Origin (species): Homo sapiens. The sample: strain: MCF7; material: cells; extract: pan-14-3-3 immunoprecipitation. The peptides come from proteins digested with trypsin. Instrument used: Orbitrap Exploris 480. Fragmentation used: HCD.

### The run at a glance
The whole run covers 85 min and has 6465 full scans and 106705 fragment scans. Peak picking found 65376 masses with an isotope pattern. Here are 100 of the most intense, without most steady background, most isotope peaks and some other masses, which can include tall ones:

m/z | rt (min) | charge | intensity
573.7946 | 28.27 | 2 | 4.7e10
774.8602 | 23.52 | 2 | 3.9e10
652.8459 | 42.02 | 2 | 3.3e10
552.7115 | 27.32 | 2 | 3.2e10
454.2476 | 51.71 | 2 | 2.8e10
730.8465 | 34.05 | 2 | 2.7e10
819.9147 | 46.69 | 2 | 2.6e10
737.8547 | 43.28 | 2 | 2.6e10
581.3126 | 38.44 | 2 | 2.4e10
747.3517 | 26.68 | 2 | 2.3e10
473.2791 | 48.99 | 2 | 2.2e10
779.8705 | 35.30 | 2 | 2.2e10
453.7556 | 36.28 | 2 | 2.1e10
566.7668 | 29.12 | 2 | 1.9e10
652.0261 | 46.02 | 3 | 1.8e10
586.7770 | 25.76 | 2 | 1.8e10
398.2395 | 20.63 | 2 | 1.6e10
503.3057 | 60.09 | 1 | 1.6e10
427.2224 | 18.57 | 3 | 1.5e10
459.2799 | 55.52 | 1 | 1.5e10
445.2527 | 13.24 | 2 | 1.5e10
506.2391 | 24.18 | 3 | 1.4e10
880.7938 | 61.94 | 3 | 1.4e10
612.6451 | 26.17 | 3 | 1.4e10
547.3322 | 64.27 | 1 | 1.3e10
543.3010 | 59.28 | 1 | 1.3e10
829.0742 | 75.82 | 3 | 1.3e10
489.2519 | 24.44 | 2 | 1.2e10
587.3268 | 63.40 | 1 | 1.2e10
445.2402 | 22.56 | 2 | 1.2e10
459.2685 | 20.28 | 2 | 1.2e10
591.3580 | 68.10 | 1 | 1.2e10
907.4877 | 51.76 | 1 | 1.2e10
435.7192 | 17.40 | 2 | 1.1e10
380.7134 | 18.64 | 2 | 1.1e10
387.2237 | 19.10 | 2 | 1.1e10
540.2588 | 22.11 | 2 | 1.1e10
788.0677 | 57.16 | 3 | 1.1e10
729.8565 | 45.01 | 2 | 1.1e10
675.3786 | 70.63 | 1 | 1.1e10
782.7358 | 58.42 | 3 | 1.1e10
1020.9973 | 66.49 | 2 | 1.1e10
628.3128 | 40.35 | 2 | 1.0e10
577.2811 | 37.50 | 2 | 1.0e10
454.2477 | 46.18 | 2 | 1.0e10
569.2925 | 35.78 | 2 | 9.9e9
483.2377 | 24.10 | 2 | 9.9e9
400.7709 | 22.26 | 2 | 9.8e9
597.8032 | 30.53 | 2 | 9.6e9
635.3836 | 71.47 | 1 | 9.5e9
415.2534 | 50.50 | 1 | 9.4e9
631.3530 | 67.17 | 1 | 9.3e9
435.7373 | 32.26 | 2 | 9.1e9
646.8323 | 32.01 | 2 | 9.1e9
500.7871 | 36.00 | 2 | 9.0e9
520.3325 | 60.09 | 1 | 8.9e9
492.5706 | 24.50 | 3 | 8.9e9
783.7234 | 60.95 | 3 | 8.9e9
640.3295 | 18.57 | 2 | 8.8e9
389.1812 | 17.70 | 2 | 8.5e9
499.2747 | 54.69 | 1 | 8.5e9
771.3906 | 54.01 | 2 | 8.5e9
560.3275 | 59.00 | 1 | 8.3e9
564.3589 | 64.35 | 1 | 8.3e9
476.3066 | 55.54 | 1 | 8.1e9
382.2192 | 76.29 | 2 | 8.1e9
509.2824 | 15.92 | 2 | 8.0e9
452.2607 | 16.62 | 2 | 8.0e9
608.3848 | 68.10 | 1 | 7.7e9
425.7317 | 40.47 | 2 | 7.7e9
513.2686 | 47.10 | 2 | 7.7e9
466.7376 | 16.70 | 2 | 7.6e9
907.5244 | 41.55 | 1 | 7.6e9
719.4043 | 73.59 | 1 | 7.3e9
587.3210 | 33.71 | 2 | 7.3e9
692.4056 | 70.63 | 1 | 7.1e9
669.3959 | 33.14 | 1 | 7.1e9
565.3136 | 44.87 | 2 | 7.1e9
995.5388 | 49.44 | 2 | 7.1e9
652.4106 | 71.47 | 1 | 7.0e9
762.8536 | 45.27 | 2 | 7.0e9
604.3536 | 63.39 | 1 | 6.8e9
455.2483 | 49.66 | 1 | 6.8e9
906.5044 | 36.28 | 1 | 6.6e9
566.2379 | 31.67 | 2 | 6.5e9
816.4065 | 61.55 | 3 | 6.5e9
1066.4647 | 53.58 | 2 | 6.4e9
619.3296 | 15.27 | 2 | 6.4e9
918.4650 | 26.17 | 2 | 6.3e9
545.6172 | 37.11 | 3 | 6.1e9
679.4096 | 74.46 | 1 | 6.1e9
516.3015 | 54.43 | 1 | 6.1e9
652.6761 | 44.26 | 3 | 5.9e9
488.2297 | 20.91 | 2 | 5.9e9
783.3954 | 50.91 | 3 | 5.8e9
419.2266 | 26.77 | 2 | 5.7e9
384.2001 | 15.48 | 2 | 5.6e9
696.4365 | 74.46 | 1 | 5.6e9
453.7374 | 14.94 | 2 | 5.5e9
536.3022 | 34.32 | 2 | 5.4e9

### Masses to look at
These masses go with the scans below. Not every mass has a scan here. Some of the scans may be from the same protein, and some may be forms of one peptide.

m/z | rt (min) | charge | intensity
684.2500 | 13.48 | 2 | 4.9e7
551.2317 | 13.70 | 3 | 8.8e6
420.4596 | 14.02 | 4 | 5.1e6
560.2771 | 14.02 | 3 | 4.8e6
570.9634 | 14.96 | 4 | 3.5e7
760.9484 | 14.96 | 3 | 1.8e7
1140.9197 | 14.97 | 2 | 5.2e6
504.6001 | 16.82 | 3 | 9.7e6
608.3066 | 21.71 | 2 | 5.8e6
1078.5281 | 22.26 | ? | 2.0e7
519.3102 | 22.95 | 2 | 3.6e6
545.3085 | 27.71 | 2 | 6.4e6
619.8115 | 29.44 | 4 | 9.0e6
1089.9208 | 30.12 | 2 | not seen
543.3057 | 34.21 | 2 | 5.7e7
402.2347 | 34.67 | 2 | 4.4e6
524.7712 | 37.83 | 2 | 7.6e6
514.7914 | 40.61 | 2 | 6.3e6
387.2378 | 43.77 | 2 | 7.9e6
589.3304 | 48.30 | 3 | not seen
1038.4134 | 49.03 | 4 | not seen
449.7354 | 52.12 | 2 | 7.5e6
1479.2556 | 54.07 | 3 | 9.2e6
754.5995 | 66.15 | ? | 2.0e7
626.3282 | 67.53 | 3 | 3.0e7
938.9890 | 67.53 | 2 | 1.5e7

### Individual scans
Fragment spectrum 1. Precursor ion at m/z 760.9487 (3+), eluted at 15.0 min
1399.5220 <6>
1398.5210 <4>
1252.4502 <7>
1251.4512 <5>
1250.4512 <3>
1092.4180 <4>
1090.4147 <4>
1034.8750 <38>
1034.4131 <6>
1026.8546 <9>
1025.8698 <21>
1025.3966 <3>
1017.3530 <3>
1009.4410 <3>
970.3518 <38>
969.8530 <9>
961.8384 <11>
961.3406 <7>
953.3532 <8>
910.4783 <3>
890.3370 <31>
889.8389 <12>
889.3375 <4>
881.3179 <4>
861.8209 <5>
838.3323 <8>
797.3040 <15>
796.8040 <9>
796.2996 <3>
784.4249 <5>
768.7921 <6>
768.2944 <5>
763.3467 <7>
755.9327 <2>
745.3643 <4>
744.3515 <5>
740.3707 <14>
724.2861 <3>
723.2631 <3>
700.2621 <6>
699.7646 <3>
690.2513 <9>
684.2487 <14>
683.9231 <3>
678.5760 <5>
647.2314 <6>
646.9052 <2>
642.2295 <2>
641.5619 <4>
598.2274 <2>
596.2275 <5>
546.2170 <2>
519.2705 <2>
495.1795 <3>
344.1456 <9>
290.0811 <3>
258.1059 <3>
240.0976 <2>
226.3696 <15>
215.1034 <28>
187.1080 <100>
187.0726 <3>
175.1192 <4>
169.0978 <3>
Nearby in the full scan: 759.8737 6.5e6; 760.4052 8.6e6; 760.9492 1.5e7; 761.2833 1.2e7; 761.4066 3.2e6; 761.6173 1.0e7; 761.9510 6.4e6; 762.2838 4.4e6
Fragment matches:
* 175.1192 = y1
* 187.1080 = a2
* 215.1034 = b2
* 344.1456 = b3
* 495.1795 = y3
* 596.2275 = y4
* 690.2513 = b6
* 724.2861 = y5
* 796.2996 = y12++
* 838.3323 = y6
* 889.3375 = y14++
* 953.3532 = y7
* 1090.4147 = y8
* 1250.4512 = y9
* 1251.4512 = y9 iso1
Ranking:
1) DVEC[Carbamidomethyl]GEGHFC[Carbamidomethyl]HDNQTC[Carbamidomethyl]C[Carbamidomethyl]R	99%
Protein: Progranulin (GRN, P28799)

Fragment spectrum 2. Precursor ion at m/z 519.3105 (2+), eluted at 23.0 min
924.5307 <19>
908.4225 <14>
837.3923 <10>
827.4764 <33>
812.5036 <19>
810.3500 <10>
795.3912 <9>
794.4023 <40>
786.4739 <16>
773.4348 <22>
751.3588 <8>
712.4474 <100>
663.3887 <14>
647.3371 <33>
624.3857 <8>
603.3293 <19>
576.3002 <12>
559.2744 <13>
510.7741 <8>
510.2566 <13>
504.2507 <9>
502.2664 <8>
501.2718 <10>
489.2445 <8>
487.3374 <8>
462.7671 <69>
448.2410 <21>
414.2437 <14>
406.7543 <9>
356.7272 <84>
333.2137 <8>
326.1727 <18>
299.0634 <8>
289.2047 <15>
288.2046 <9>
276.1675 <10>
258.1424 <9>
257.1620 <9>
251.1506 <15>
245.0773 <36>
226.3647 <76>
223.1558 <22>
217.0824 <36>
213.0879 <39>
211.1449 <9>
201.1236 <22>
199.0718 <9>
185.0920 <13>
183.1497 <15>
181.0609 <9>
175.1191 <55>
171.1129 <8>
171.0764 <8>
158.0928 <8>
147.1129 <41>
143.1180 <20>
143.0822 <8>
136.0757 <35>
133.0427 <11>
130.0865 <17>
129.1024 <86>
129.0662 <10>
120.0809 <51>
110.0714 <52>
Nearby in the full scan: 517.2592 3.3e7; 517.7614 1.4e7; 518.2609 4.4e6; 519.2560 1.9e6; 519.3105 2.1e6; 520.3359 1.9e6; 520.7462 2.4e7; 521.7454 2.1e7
Fragment matches:
* 158.0928 = y1-NH3
* 175.1191 = y1
* 183.1497 = a2
* 211.1449 = b2
* 326.1727 = b3
* 356.7272 = y6++
* 414.2437 = y7++
* 462.7671 = y8++
* 487.3374 = y4
* 712.4474 = y6
* 827.4764 = y7
* 924.5307 = y8
Ranking:
1) LPDPQALKR	98%
Protein: Progranulin (GRN, P28799)

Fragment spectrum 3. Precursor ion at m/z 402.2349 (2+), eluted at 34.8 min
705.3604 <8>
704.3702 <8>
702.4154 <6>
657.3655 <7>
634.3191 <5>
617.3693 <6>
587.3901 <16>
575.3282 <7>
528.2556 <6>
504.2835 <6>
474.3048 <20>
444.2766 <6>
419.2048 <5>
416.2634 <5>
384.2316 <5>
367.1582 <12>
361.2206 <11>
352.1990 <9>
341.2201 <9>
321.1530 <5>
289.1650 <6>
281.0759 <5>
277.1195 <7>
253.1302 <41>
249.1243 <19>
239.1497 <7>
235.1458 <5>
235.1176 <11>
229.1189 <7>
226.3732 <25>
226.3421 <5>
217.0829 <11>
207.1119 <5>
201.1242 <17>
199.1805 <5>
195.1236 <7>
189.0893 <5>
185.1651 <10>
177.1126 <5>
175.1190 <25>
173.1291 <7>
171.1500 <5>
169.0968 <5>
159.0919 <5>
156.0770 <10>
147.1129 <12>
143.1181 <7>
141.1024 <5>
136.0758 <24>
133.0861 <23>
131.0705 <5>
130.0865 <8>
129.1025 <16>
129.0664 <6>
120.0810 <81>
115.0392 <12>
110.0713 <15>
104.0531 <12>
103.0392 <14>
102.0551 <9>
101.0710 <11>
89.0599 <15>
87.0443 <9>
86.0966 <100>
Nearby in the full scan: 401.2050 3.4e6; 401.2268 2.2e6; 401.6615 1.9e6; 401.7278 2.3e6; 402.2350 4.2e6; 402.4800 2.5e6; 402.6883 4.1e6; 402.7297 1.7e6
Fragment matches:
* 86.0966 = Imm-L/I
* 175.1190 = y1
* 189.0893 = a2
* 217.0829 = b2
* 361.2206 = y3
* 474.3048 = y4
* 587.3901 = y5
* 702.4154 = y6
Ranking:
1) TDILSVR	99%
Protein: Rho guanine nucleotide exchange factor 19 (ARHGEF19, Q8IW93)

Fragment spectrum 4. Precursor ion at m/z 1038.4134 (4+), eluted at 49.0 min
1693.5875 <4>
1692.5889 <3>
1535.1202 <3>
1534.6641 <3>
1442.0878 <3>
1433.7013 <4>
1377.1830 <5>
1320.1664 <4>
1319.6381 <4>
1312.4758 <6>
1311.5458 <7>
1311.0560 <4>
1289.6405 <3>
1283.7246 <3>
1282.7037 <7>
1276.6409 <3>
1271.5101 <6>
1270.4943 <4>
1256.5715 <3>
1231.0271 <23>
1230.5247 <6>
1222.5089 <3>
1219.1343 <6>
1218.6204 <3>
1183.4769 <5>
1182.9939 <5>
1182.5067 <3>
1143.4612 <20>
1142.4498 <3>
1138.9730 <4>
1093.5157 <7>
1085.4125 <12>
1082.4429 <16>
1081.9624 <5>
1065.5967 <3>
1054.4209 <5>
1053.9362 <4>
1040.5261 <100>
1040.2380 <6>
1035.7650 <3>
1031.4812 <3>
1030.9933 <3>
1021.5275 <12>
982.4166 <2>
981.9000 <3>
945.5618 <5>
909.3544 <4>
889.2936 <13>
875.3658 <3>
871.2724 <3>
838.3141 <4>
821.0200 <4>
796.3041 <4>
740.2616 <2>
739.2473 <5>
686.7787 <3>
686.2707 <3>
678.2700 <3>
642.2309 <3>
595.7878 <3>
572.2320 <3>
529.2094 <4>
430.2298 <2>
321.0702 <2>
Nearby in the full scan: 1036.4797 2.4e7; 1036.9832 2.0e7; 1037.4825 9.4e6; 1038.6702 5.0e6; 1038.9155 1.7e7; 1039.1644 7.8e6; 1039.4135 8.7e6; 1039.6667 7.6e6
Fragment matches:
* 572.2320 = y9++
* 642.2309 = b5
* 686.2707 = b12++
* 686.7787 = b12++ iso1
* 739.2473 = y5
* 838.3141 = y6
* 871.2724 = b7-H2O
* 889.2936 = b7
* 909.3544 = y7
* 1085.4125 = b9
* 1142.4498 = b10
* 1143.4612 = y9
* 1230.5247 = y21++
* 1256.5715 = y10
* 1270.4943 = b11
Ranking:
1) C[Carbamidomethyl]DQHTSC[Carbamidomethyl]PVGQTC[Carbamidomethyl]C[Carbamidomethyl]PSLGGSWAC[Carbamidomethyl]C[Carbamidomethyl]QLPHAVC[Carbamidomethyl]C[Carbamidomethyl]EDR	90%
Protein: Progranulin (GRN, P28799)

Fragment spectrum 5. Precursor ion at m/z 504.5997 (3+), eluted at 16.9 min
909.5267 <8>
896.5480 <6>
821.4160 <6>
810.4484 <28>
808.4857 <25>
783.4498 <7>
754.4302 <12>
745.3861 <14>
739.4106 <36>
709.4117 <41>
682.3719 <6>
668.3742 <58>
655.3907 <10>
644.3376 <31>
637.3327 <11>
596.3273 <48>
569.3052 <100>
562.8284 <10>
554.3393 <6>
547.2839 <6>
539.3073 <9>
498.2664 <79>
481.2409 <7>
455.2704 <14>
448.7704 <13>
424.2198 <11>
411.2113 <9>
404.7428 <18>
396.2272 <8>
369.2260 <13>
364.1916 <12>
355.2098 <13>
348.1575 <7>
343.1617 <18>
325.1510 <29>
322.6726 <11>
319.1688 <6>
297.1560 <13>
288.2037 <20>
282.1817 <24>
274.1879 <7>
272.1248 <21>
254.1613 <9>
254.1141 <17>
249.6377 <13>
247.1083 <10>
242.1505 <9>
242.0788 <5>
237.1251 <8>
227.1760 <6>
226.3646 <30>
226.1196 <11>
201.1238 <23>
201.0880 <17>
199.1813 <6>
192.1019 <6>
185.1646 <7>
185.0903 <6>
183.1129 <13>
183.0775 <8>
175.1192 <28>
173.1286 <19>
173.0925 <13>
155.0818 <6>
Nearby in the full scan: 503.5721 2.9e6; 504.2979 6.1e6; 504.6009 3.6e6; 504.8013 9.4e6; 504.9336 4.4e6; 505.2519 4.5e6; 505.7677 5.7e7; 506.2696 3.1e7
Fragment matches:
* 175.1192 = y1
* 242.0788 = b3-H2O
* 254.1613 = y2-H2O
* 369.2260 = y3
* 448.7704 = y8++
* 554.3393 = y5
* 562.8284 = y10++
* 655.3907 = y6
* 783.4498 = y7
Ranking:
1) GSDQEVIQTGKPPR	90%
Protein: Phosphoinositide 3-kinase regulatory subunit 4 (PIK3R4, Q99570)
Another precursor seems to contribute: VTVLGHVQR (2+, m/z 504.80): b2 201.1238, y4 539.3073, y5 596.3273, y6 709.4117, y7 808.4857, y8 909.5267

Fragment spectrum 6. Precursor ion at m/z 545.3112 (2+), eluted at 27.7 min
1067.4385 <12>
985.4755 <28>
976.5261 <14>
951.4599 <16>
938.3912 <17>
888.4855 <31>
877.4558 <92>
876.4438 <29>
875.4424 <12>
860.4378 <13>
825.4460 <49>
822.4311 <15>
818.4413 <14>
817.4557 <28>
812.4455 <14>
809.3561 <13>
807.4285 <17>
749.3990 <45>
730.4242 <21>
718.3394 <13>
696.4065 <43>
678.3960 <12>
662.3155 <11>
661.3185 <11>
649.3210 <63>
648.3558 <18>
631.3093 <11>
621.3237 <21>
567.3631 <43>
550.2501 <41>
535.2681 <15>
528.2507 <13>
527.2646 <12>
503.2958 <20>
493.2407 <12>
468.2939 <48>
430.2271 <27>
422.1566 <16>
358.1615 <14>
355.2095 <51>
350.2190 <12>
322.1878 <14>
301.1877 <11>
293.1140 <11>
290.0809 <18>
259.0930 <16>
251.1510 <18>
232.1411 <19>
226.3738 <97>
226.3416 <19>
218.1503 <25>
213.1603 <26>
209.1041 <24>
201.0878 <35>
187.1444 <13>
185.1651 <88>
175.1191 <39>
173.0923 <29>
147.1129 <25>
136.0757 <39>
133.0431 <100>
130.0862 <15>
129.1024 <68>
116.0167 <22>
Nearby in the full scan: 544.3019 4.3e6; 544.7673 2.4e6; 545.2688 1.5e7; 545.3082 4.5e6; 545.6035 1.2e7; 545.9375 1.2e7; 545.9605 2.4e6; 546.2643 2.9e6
Fragment matches:
* 133.0431 = Imm-C(cam)
* 175.1191 = y1
* 185.1651 = a2
* 213.1603 = b2
* 430.2271 = y7-H2O++
* 535.2681 = y4
* 648.3558 = y5
* 749.3990 = y6
* 860.4378 = y7-NH3
* 877.4558 = y7
* 976.5261 = y8
Ranking:
1) IVQTLC[Carbamidomethyl]TVR	99%
Protein: Atypical kinase COQ8B, mitochondrial (COQ8B, Q96D53)
Another precursor seems to contribute: KYEEVC[Carbamidomethyl]EEVLHAK (3+, m/z 545.27): y1 147.1129, y2 218.1503, y3 355.2095, y4 468.2939, b4 550.2501, y5 567.3631, b5 649.3210, y6 696.4065, b6 809.3561, y7 825.4460, b7 938.3912, y8 985.4755, b8 1067.4385

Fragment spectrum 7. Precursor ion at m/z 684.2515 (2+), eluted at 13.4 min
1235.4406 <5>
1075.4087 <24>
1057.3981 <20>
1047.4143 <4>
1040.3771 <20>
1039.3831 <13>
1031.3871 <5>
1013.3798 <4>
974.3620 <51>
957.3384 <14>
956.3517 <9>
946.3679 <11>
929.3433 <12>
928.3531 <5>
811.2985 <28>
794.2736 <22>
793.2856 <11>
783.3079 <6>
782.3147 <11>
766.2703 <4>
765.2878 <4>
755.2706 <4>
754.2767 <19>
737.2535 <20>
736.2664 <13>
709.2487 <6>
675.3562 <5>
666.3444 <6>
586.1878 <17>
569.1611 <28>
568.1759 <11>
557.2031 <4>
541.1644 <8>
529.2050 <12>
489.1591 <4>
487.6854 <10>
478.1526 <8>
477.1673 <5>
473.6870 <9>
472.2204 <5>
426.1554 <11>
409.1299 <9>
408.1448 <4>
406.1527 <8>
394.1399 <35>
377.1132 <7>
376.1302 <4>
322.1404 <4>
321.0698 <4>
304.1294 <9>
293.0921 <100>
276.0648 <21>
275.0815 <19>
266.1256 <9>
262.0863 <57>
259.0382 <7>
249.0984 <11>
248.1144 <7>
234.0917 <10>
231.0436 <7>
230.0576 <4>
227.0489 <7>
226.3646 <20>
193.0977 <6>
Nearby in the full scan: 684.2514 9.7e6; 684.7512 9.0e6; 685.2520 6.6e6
Fragment matches:
* 234.0917 = TC[Carbamidomethyl]-CO internal
* 248.1144 = b2-H2O
* 249.0984 = b2-NH3
* 262.0863 = TC[Carbamidomethyl] internal
* 266.1256 = b2
* 275.0815 = y2-H2O
* 276.0648 = y2-NH3
* 293.0921 = y2
* 304.1294 = GYT-H2O internal
* 321.0698 = C[Carbamidomethyl]C[Carbamidomethyl] internal
* 322.1404 = GYT internal
* 376.1302 = y3-H2O
* 377.1132 = y3-NH3
* 394.1399 = y3
* 406.1527 = b7++
* 408.1448 = b3-H2O
* 409.1299 = b3-NH3
* 426.1554 = b3
* 487.6854 = b8++
* 489.1591 = C[Carbamidomethyl]C[Carbamidomethyl]PA internal
* 529.2050 = b9-H2O++
* 557.2031 = y4
* 568.1759 = b4-H2O
* 569.1611 = b4-NH3
* 586.1878 = b4
* 736.2664 = b6-H2O
* 737.2535 = b6-NH3
* 754.2767 = b6
* 765.2878 = y7-NH3
* 782.3147 = y7
* 783.3079 = a7
* 793.2856 = b7-H2O
* 794.2736 = b7-NH3
* 811.2985 = b7
* 946.3679 = a8
* 956.3517 = b8-H2O
* 957.3384 = b8-NH3
* 974.3620 = b8
* 1047.4143 = a9
* 1057.3981 = b9-H2O
* 1075.4087 = b9
* 1235.4406 = b10
Ranking:
1) QHC[Carbamidomethyl]C[Carbamidomethyl]PAGYTC[Carbamidomethyl]N	99%
Protein: Progranulin (GRN, P28799)

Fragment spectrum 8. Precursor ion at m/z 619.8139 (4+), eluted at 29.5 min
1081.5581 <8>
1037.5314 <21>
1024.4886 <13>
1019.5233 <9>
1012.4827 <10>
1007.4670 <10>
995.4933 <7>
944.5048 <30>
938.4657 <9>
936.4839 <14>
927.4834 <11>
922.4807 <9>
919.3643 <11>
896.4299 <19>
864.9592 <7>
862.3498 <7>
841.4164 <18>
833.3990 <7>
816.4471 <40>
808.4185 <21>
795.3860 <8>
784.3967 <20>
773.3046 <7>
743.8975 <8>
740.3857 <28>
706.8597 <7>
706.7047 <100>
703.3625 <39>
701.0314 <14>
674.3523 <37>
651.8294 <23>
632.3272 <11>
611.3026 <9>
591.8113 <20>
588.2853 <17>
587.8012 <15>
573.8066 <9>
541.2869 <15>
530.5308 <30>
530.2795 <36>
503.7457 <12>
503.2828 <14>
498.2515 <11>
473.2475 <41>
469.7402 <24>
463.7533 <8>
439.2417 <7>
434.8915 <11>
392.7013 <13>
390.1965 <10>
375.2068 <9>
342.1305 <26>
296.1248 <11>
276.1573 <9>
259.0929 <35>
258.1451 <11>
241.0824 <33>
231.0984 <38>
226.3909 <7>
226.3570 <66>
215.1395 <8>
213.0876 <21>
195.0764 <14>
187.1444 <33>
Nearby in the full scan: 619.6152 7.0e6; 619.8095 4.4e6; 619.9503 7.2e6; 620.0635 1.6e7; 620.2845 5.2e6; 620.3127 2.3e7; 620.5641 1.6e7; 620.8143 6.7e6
Fragment matches: no assignments
Ranking: no peptide assigned

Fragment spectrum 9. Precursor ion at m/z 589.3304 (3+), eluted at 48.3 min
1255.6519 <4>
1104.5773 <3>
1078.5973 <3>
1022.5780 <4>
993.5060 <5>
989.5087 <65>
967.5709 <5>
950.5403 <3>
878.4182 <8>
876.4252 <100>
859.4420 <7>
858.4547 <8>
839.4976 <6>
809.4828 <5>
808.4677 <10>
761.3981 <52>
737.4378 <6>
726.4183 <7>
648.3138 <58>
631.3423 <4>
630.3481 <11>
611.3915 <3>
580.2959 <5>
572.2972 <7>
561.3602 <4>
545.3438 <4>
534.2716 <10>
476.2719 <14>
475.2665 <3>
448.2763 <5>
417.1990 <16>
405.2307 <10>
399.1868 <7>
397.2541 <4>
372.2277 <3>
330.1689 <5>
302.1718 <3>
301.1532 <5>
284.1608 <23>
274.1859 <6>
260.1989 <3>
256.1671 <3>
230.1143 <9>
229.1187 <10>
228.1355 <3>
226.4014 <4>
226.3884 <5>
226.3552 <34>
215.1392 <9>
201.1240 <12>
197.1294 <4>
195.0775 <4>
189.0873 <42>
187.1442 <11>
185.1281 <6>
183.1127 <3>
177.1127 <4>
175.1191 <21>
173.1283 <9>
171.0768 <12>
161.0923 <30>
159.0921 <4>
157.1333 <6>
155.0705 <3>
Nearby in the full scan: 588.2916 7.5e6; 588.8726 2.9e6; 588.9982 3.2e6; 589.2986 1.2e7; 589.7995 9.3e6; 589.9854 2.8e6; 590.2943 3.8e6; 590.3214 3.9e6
Fragment matches: no assignments
Ranking: no reliable match

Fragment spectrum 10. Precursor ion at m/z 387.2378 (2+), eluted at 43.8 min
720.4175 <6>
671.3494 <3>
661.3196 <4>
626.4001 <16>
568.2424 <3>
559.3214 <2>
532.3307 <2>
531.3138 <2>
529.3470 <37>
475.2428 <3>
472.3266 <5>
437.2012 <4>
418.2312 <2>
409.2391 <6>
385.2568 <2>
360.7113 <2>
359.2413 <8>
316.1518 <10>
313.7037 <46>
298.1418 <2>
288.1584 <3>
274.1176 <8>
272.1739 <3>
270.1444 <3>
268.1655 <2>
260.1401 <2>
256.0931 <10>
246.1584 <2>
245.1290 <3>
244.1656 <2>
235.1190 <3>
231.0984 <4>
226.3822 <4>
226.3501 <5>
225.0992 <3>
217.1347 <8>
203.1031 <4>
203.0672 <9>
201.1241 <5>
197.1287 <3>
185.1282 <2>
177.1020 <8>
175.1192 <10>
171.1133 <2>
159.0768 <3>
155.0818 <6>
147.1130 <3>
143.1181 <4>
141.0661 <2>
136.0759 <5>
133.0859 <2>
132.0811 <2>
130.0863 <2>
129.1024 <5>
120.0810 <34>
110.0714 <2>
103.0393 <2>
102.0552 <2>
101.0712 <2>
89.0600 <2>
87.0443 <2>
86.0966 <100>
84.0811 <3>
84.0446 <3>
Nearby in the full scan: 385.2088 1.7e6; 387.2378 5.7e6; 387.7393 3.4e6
Fragment matches:
* 86.0966 = Imm-L/I
* 120.0810 = Imm-F
* 143.1181 = GI-CO internal
* 155.0818 = PG internal
* 171.1133 = GI internal
* 175.1192 = y1
* 185.1282 = LA internal
* 217.1347 = a2
* 245.1290 = b2
* 246.1584 = y2
* 268.1655 = PGI internal
* 313.7037 = y6++
* 359.2413 = y3
* 472.3266 = y4
* 529.3470 = y5
* 626.4001 = y6
Ranking:
1) FPGILAR	98%
Protein: Rho guanine nucleotide exchange factor 19 (ARHGEF19, Q8IW93)

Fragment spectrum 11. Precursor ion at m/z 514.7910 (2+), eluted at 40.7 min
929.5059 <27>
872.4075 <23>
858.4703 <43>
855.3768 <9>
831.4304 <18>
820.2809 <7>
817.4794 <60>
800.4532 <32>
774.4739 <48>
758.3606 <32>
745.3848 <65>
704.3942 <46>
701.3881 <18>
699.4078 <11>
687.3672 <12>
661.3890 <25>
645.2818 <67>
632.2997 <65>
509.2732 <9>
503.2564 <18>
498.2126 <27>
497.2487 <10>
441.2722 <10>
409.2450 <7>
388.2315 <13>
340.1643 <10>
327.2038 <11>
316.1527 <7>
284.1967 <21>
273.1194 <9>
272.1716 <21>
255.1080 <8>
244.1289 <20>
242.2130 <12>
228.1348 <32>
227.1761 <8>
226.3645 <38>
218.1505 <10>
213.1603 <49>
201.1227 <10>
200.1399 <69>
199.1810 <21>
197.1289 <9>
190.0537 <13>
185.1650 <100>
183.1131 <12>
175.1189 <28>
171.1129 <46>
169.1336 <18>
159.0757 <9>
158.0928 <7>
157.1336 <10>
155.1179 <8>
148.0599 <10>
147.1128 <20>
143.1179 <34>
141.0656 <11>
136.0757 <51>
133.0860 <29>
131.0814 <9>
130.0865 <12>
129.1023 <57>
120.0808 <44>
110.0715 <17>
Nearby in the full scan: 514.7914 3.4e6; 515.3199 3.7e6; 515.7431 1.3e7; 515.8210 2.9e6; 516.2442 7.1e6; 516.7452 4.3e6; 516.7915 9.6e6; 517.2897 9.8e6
Fragment matches:
* 143.1179 = a2
* 158.0928 = y1-NH3
* 171.1129 = b2
* 175.1189 = y1
* 284.1967 = b3
* 388.2315 = y3
* 503.2564 = y4
* 632.2997 = y5
* 745.3848 = y6
* 858.4703 = y7
* 929.5059 = y8
Ranking:
1) VALLEDVNR	99%
Protein: Unconventional myosin-IXb (MYO9B, Q13459)
Another precursor seems to contribute: GTNLFC[Carbamidomethyl]YR (2+, m/z 515.74): b2 159.0757, b3 273.1194, y3 498.2126, y4 645.2818, y5 758.3606, y6 872.4075

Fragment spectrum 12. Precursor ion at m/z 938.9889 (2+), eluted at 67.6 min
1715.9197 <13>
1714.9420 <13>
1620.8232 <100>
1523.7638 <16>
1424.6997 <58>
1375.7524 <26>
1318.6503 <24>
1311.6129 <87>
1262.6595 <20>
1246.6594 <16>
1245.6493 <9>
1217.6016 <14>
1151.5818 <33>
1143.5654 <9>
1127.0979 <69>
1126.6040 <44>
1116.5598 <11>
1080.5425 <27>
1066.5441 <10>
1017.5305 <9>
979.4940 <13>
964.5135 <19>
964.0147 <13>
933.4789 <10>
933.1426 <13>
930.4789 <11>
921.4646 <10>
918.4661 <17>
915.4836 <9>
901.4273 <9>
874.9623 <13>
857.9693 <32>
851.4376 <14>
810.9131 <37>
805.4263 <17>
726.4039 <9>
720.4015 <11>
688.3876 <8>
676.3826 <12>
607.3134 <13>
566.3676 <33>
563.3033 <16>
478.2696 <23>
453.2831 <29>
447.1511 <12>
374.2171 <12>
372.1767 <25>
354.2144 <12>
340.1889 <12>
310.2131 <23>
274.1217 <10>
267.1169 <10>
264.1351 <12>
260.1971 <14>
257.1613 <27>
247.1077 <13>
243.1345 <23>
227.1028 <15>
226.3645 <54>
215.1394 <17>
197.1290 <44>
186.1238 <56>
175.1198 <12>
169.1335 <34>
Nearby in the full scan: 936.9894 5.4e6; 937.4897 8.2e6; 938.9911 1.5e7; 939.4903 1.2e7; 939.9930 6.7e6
Fragment matches:
* 169.1335 = PV-CO internal
* 186.1238 = GK internal
* 197.1290 = PV internal
* 215.1394 = LE-CO internal
* 243.1345 = LE internal
* 257.1613 = b3
* 260.1971 = y2
* 274.1217 = IC[Carbamidomethyl] internal
* 310.2131 = PVI internal
* 354.2144 = b4
* 453.2831 = b5
* 478.2696 = y4
* 566.3676 = b6
* 607.3134 = y5
* 720.4015 = y6
* 726.4039 = b7
* 810.9131 = y14++
* 851.4376 = y7
* 874.9623 = y15++
* 930.4789 = parent-NH3++
* 979.4940 = y8
* 1080.5425 = y9
* 1151.5818 = y10
* 1311.6129 = y11
* 1424.6997 = y12
* 1523.7638 = y13
* 1620.8232 = y14
Ranking:
1) AGKPVIC[Carbamidomethyl]ATQMLESMIK	99%
Protein: Pyruvate kinase PKM (PKM, P14618)

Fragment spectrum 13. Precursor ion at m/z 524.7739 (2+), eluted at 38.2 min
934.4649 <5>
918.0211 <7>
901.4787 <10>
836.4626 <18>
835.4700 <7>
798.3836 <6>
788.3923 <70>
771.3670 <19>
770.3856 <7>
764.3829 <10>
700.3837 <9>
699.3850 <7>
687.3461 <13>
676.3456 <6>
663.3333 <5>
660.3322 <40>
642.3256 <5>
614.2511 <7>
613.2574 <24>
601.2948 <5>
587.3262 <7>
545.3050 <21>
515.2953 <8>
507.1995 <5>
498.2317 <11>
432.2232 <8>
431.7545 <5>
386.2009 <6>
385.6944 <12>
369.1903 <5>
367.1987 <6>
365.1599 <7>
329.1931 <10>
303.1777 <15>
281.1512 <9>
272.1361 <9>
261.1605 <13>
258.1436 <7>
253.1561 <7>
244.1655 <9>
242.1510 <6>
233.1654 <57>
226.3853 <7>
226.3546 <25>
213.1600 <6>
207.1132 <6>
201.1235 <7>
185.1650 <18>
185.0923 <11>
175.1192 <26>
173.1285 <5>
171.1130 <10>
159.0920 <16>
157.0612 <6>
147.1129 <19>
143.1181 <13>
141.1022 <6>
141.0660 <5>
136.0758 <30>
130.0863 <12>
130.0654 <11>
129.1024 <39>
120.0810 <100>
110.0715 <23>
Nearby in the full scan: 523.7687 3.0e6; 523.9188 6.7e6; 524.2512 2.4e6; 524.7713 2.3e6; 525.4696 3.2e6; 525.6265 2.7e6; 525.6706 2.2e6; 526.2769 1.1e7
Fragment matches:
* 120.0810 = Imm-F
* 175.1192 = y1
* 233.1654 = a2
* 242.1510 = LQ internal
* 261.1605 = b2
* 303.1777 = y2
* 385.6944 = y6-H2O++
* 432.2232 = y3
* 545.3050 = y4
* 642.3256 = y5-H2O
* 660.3322 = y5
* 770.3856 = y6-H2O
* 771.3670 = y6-NH3
* 788.3923 = y6
* 901.4787 = y7
Ranking:
1) FLQDLEQR	99%
Protein: Rho guanine nucleotide exchange factor 19 (ARHGEF19, Q8IW93)

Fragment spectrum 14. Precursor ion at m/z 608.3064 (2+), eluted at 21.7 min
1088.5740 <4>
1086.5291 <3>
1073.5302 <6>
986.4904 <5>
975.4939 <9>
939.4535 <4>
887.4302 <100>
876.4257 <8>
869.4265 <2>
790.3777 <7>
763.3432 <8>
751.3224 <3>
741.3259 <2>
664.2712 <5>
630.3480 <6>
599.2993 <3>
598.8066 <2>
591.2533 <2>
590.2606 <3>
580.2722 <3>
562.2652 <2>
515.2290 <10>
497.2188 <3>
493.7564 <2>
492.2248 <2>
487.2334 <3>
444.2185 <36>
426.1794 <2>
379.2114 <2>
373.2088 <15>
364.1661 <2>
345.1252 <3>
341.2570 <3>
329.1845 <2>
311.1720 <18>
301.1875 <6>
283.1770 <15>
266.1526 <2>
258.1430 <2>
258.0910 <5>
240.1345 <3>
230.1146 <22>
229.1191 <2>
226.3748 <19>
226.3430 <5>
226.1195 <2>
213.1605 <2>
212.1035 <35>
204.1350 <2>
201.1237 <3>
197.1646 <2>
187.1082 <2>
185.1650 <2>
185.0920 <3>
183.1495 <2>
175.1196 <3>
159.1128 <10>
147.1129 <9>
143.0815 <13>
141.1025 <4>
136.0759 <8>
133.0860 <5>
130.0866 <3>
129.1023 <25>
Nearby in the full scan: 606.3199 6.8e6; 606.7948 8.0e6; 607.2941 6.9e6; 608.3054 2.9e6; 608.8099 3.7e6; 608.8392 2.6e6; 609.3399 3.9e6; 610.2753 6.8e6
Fragment matches:
* 129.1023 = y1-H2O
* 130.0866 = y1-NH3
* 143.0815 = b2
* 147.1129 = y1
* 159.1128 = SV-CO internal
* 187.1082 = SV internal
* 212.1035 = b3-H2O
* 230.1146 = b3
* 258.0910 = PC[Carbamidomethyl] internal
* 258.1430 = y2-H2O
* 301.1875 = a4
* 311.1720 = b4-H2O
* 329.1845 = b4
* 345.1252 = PC[Carbamidomethyl]S internal
* 373.2088 = y3
* 444.2185 = y8++
* 493.7564 = y9++
* 515.2290 = PC[Carbamidomethyl]SVA internal
* 599.2993 = parent-H2O++
* 630.3480 = y6
* 790.3777 = y7
* 869.4265 = y8-H2O
* 887.4302 = y8
* 986.4904 = y9
* 1073.5302 = y10
Ranking:
1) AASVPC[Carbamidomethyl]SVAPEK	99%
Protein: Protein FAM117A (FAM117A, Q9C073)

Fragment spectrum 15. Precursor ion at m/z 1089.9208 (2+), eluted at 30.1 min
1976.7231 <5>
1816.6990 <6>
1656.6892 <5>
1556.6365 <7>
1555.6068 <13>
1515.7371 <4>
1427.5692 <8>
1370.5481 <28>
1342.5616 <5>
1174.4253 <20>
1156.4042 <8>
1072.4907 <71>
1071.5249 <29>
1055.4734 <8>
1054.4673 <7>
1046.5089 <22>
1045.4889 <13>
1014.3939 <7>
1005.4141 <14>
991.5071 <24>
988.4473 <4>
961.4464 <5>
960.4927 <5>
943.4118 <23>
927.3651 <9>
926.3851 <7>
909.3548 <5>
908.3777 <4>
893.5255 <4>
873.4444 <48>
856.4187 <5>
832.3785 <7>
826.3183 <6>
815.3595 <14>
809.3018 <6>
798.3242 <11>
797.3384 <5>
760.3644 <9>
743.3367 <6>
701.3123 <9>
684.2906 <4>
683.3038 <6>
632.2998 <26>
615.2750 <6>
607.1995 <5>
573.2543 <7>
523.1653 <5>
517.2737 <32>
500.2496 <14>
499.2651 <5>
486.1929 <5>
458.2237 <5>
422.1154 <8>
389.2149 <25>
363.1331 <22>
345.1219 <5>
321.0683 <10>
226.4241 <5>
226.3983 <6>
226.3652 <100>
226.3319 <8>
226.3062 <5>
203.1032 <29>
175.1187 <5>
Fragment matches:
* 203.1032 = y2
* 345.1219 = y3-H2O
* 363.1331 = y3
* 422.1154 = TC[Carbamidomethyl]C[Carbamidomethyl] internal
* 523.1653 = y4
* 798.3242 = a7
* 809.3018 = y7
* 826.3183 = b7
* 909.3548 = b8-H2O
* 927.3651 = b8
* 1005.4141 = y9
* 1014.3939 = b9
* 1156.4042 = b10-H2O
* 1174.4253 = b10
* 1342.5616 = a12
* 1370.5481 = b12
* 1427.5692 = b13
* 1656.6892 = b15
* 1816.6990 = b16
* 1976.7231 = b17
Ranking:
1) DIGC[Carbamidomethyl]DQHTSC[Carbamidomethyl]PVGQTC[Carbamidomethyl]C[Carbamidomethyl]PS	99%
Protein: Progranulin (GRN, P28799)

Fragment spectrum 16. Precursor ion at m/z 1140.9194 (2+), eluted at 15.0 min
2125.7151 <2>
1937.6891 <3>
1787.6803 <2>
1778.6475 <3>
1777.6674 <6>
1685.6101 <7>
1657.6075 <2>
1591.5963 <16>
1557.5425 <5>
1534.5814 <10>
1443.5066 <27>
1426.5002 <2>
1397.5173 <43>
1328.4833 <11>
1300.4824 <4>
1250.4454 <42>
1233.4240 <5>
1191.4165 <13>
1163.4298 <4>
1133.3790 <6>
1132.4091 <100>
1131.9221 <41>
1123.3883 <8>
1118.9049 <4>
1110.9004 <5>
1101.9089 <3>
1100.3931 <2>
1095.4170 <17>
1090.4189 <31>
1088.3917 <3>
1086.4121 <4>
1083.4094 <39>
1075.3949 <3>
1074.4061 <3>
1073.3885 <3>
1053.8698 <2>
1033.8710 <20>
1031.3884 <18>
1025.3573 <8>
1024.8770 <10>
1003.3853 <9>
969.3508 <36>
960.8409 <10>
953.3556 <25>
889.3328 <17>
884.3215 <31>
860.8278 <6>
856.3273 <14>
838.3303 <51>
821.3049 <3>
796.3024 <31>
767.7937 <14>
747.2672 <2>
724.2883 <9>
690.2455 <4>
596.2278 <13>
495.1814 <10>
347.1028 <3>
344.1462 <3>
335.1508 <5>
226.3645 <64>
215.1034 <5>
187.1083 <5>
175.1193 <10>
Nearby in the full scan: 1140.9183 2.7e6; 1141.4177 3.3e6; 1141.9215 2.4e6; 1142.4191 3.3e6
The same neutral mass as scan 1, at another charge and at about the same time. Shared peaks include that scan's y4, y5, y6, y7, y8, y9, y12++ and y14++.
Fragment matches:
* 175.1193 = y1
* 187.1083 = a2
* 215.1034 = b2
* 335.1508 = y2
* 344.1462 = b3
* 347.1028 = EC[Carbamidomethyl]G internal
* 495.1814 = y3
* 596.2278 = y4
* 690.2455 = b6
* 724.2883 = y5
* 747.2672 = b7
* 767.7937 = y11++
* 796.3024 = y12++
* 821.3049 = y6-NH3
* 838.3303 = y6
* 856.3273 = a8
* 860.8278 = y13++
* 884.3215 = b8
* 889.3328 = y14++
* 953.3556 = y7
* 960.8409 = y15-NH3++
* 969.3508 = y15++
* 1024.8770 = y16-H2O++
* 1025.3573 = y16-NH3++
* 1031.3884 = b9
* 1033.8710 = y16++
* 1053.8698 = b17++
* 1073.3885 = y8-NH3
* 1074.4061 = y17-H2O++
* 1083.4094 = y17++
* 1090.4189 = y8
* 1131.9221 = parent-H2O++
* 1132.4091 = parent-NH3++
* 1163.4298 = a10
* 1191.4165 = b10
* 1233.4240 = y9-NH3
* 1250.4454 = y9
* 1300.4824 = a11
* 1328.4833 = b11
* 1397.5173 = y10
* 1443.5066 = b12
* 1534.5814 = y11
* 1557.5425 = b13
* 1591.5963 = y12
* 1657.6075 = a14
* 1685.6101 = b14
* 1777.6674 = y14
* 1937.6891 = y15
Ranking:
1) DVEC[Carbamidomethyl]GEGHFC[Carbamidomethyl]HDNQTC[Carbamidomethyl]C[Carbamidomethyl]R	99%
Protein: Progranulin (GRN, P28799)

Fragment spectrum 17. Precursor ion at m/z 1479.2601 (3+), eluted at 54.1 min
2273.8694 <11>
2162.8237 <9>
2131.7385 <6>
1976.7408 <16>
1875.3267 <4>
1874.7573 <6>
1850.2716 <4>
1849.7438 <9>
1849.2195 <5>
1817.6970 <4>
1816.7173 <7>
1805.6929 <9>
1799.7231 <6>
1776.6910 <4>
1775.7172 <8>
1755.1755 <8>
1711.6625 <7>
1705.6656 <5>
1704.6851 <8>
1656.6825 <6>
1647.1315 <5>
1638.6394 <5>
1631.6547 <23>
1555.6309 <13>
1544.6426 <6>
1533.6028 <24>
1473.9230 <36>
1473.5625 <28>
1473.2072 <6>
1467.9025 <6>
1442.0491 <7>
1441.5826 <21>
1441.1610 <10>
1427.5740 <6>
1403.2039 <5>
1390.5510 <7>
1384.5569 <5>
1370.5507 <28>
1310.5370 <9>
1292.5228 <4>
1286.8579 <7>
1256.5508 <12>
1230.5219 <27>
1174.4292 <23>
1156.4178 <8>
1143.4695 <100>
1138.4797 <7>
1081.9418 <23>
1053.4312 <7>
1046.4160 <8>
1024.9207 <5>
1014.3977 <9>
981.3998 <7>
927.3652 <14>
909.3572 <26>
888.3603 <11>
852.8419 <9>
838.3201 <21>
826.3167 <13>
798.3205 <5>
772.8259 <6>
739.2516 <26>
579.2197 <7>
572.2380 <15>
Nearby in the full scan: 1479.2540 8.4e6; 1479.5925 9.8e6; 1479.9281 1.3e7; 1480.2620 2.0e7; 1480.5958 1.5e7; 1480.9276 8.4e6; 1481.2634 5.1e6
Compared with scan 4, this peptide measures about 285.13 Da heavier. Shared peaks include scan 4's y5, y6, y7, y9, y9++, y10 and y21++. Shifted by that mass: that scan's b5 to 927.3652 (b8 here), b7 to 1174.4292 (b10 here), b9 to 1370.5507 (b12 here), b10 to 1427.5740 (b13 here), b11 to 1555.6309 (b14 here).
Fragment matches:
* 572.2380 = y9++
* 579.2197 = y4
* 739.2516 = y5
* 772.8259 = y12++
* 798.3205 = a7
* 826.3167 = b7
* 838.3201 = y6
* 852.8419 = y13++
* 888.3603 = y14++
* 909.3572 = y7
* 927.3652 = b8
* 981.3998 = y15++
* 1014.3977 = b9
* 1024.9207 = y16++
* 1046.4160 = y8
* 1053.4312 = y17++
* 1081.9418 = y18++
* 1138.4797 = y19++
* 1143.4695 = y9
* 1156.4178 = b10-H2O
* 1174.4292 = b10
* 1230.5219 = y21++
* 1256.5508 = y10
* 1310.5370 = y22++
* 1370.5507 = b12
* 1390.5510 = y23++
* 1427.5740 = b13
* 1544.6426 = y12
* 1555.6309 = b14
* 1656.6825 = b15
* 1704.6851 = y13
* 1775.7172 = y14
* 1799.7231 = b32++
* 1816.7173 = b16
* 1976.7408 = b17
Ranking:
1) DIGC[Carbamidomethyl]DQHTSC[Carbamidomethyl]PVGQTC[Carbamidomethyl]C[Carbamidomethyl]PSLGGSWAC[Carbamidomethyl]C[Carbamidomethyl]QLPHAVC[Carbamidomethyl]C[Carbamidomethyl]EDR	99%
Protein: Progranulin (GRN, P28799)

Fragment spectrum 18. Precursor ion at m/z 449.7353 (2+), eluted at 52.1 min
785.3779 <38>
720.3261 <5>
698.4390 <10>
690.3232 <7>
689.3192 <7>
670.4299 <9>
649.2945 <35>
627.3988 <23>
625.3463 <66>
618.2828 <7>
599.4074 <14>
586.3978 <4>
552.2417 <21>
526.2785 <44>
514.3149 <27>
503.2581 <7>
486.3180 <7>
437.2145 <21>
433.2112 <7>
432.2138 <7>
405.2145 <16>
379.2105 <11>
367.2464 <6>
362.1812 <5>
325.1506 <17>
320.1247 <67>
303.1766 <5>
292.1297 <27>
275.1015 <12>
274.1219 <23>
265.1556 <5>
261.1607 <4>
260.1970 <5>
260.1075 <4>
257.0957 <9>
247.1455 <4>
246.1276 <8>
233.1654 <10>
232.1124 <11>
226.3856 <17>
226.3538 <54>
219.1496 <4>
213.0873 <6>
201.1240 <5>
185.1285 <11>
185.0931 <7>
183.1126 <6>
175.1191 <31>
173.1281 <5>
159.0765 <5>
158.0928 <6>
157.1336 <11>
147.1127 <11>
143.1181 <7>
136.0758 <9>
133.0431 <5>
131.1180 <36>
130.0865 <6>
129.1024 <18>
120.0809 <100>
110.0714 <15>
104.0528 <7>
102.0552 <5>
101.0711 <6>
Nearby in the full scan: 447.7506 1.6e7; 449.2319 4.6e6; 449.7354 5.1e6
Fragment matches:
* 120.0809 = Imm-F
* 133.0431 = Imm-C(cam)
* 158.0928 = y1-NH3
* 175.1191 = y1
* 246.1276 = a2
* 274.1219 = b2
* 362.1812 = y3-NH3
* 379.2105 = y3
* 526.2785 = y4
* 625.3463 = y5
* 785.3779 = y6
Ranking:
1) LC[Carbamidomethyl]VFFGR	99%
Protein: Phosphoinositide 3-kinase regulatory subunit 4 (PIK3R4, Q99570)

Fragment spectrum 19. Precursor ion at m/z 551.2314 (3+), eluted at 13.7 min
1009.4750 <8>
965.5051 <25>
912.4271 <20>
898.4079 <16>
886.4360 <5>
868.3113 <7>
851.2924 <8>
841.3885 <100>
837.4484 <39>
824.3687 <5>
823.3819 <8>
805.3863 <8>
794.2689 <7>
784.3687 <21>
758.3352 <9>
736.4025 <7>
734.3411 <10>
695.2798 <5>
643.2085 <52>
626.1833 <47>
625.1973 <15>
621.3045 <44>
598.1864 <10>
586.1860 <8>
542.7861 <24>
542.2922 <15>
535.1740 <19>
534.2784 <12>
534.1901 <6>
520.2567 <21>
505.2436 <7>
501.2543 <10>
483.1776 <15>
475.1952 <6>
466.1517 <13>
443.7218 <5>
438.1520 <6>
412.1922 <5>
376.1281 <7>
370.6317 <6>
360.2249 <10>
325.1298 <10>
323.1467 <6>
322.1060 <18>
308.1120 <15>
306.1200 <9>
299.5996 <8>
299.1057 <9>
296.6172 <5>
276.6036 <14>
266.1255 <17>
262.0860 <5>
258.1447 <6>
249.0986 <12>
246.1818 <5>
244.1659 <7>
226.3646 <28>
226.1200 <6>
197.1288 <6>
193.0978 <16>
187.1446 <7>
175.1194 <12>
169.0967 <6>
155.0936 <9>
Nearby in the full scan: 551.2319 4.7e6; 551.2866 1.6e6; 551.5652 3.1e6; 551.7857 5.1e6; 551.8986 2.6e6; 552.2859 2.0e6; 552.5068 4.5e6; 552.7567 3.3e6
Fragment matches:
* 169.0967 = PA internal
* 226.1200 = PAG internal
* 246.1818 = y2
* 262.0860 = TC[Carbamidomethyl] internal
* 306.1200 = b2-NH3
* 322.1060 = b4++
* 323.1467 = b2
* 360.2249 = y3
* 370.6317 = b5++
* 376.1281 = TC[Carbamidomethyl]N internal
* 412.1922 = y7-H2O++
* 466.1517 = b3-NH3
* 475.1952 = TC[Carbamidomethyl]NV internal
* 483.1776 = b3
* 505.2436 = y9++
* 520.2567 = y4
* 621.3045 = y5
* 625.1973 = b4-H2O
* 626.1833 = b4-NH3
* 643.2085 = b4
* 784.3687 = y6
* 794.2689 = b6-NH3
* 823.3819 = y7-H2O
* 824.3687 = y7-NH3
* 841.3885 = y7
* 851.2924 = b7-NH3
* 912.4271 = y8
* 1009.4750 = y9
Ranking:
1) [Carbamidomethyl]-QHC[Carbamidomethyl]C[Carbamidomethyl]PAGYTC[Carbamidomethyl]NVK	45%
2) QH[Carbamidomethyl]C[Carbamidomethyl]C[Carbamidomethyl]PAGYTC[Carbamidomethyl]NVK	25%
3) other	30%
Positional isomers that this scan does not fully resolve.
Protein: Progranulin (GRN, P28799), if the peptide is right

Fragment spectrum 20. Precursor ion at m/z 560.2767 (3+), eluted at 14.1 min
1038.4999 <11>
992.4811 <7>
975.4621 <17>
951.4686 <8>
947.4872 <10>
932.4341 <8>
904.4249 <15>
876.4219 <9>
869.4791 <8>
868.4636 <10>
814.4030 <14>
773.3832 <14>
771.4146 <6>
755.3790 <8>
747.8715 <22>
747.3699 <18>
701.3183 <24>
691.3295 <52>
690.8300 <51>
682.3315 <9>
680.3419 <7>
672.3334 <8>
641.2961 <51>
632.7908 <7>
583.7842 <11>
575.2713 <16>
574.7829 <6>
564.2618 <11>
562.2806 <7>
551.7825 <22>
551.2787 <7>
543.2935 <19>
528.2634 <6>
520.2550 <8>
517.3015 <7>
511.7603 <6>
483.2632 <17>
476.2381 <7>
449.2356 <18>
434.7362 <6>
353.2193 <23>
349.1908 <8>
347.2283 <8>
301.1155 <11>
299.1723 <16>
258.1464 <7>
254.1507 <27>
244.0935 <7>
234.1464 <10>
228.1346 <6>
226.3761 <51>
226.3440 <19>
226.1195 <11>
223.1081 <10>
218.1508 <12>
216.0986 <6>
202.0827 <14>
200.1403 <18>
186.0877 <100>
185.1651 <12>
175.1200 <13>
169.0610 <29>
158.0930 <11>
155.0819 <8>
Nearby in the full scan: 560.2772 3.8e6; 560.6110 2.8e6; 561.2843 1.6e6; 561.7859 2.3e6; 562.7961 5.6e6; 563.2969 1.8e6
Fragment matches:
* 158.0930 = a2
* 169.0610 = b2-NH3
* 186.0877 = b2
* 200.1403 = NI-CO internal
* 216.0986 = QS internal
* 228.1346 = NI internal
* 244.0935 = DQ internal
* 258.1464 = y2-NH3
* 299.1723 = b3
* 449.2356 = y4
* 476.2381 = y8++
* 564.2618 = y5
* 574.7829 = y10-H2O++
* 575.2713 = y10-NH3++
* 583.7842 = y10++
* 632.7908 = y11-NH3++
* 641.2961 = y11++
* 690.8300 = y12++
* 691.3295 = y12++ iso1
* 701.3183 = y6
* 747.3699 = y13++
* 747.8715 = y13++ iso1
* 814.4030 = y7
* 951.4686 = y8
* 1038.4999 = y9
Ranking:
1) ANIVDQSHLHDSSQK	99%
Protein: Phosphoinositide 3-kinase regulatory subunit 4 (PIK3R4, Q99570)

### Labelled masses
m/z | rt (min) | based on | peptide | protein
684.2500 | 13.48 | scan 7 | QHC[Carbamidomethyl]C[Carbamidomethyl]PAGYTC[Carbamidomethyl]N | GRN
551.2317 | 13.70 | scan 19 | [Carbamidomethyl]-QHC[Carbamidomethyl]C[Carbamidomethyl]PAGYTC[Carbamidomethyl]NVK (only a guess) | GRN, if the peptide is right
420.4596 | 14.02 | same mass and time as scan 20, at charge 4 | ANIVDQSHLHDSSQK | PIK3R4
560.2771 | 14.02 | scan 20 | ANIVDQSHLHDSSQK | PIK3R4
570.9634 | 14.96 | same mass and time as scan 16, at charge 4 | DVEC[Carbamidomethyl]GEGHFC[Carbamidomethyl]HDNQTC[Carbamidomethyl]C[Carbamidomethyl]R | GRN
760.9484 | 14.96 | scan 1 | DVEC[Carbamidomethyl]GEGHFC[Carbamidomethyl]HDNQTC[Carbamidomethyl]C[Carbamidomethyl]R | GRN
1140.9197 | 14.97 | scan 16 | DVEC[Carbamidomethyl]GEGHFC[Carbamidomethyl]HDNQTC[Carbamidomethyl]C[Carbamidomethyl]R | GRN
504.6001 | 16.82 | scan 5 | GSDQEVIQTGKPPR | PIK3R4
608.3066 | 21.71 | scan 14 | AASVPC[Carbamidomethyl]SVAPEK | FAM117A
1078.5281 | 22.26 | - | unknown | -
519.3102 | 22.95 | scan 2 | LPDPQALKR | GRN
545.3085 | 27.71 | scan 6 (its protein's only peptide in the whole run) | IVQTLC[Carbamidomethyl]TVR | COQ8B (rests on one peptide)
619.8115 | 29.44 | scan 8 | unknown | -
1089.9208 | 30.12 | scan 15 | DIGC[Carbamidomethyl]DQHTSC[Carbamidomethyl]PVGQTC[Carbamidomethyl]C[Carbamidomethyl]PS | GRN
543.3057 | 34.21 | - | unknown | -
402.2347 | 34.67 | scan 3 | TDILSVR | ARHGEF19
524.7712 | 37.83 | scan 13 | FLQDLEQR | ARHGEF19
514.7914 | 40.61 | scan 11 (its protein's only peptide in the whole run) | VALLEDVNR | MYO9B (rests on one peptide)
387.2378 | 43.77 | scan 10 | FPGILAR | ARHGEF19
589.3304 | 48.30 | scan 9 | unknown | -
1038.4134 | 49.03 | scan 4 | C[Carbamidomethyl]DQHTSC[Carbamidomethyl]PVGQTC[Carbamidomethyl]C[Carbamidomethyl]PSLGGSWAC[Carbamidomethyl]C[Carbamidomethyl]QLPHAVC[Carbamidomethyl]C[Carbamidomethyl]EDR | GRN
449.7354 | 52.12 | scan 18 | LC[Carbamidomethyl]VFFGR | PIK3R4
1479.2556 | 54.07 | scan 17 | DIGC[Carbamidomethyl]DQHTSC[Carbamidomethyl]PVGQTC[Carbamidomethyl]C[Carbamidomethyl]PSLGGSWAC[Carbamidomethyl]C[Carbamidomethyl]QLPHAVC[Carbamidomethyl]C[Carbamidomethyl]EDR | GRN
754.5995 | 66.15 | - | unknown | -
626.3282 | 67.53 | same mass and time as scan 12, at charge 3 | AGKPVIC[Carbamidomethyl]ATQMLESMIK | PKM
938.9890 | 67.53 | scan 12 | AGKPVIC[Carbamidomethyl]ATQMLESMIK | PKM

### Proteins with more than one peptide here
- Scans 1, 2, 4, 7, 15, 16 and 17: 6 peptides of Progranulin (GRN, P28799). These scans cover residues 354-362, 441-489 and 518-535 of its 593 residues. Scan 19 may belong here too.
- Scans 3, 10 and 13: 3 peptides of Rho guanine nucleotide exchange factor 19 (ARHGEF19, Q8IW93). These scans cover residues 434-441, 490-496 and 739-745 of its 802 residues.
- Scans 5, 18 and 20: 3 peptides of Phosphoinositide 3-kinase regulatory subunit 4 (PIK3R4, Q99570). These scans cover residues 564-570, 802-816 and 878-891 of its 1358 residues.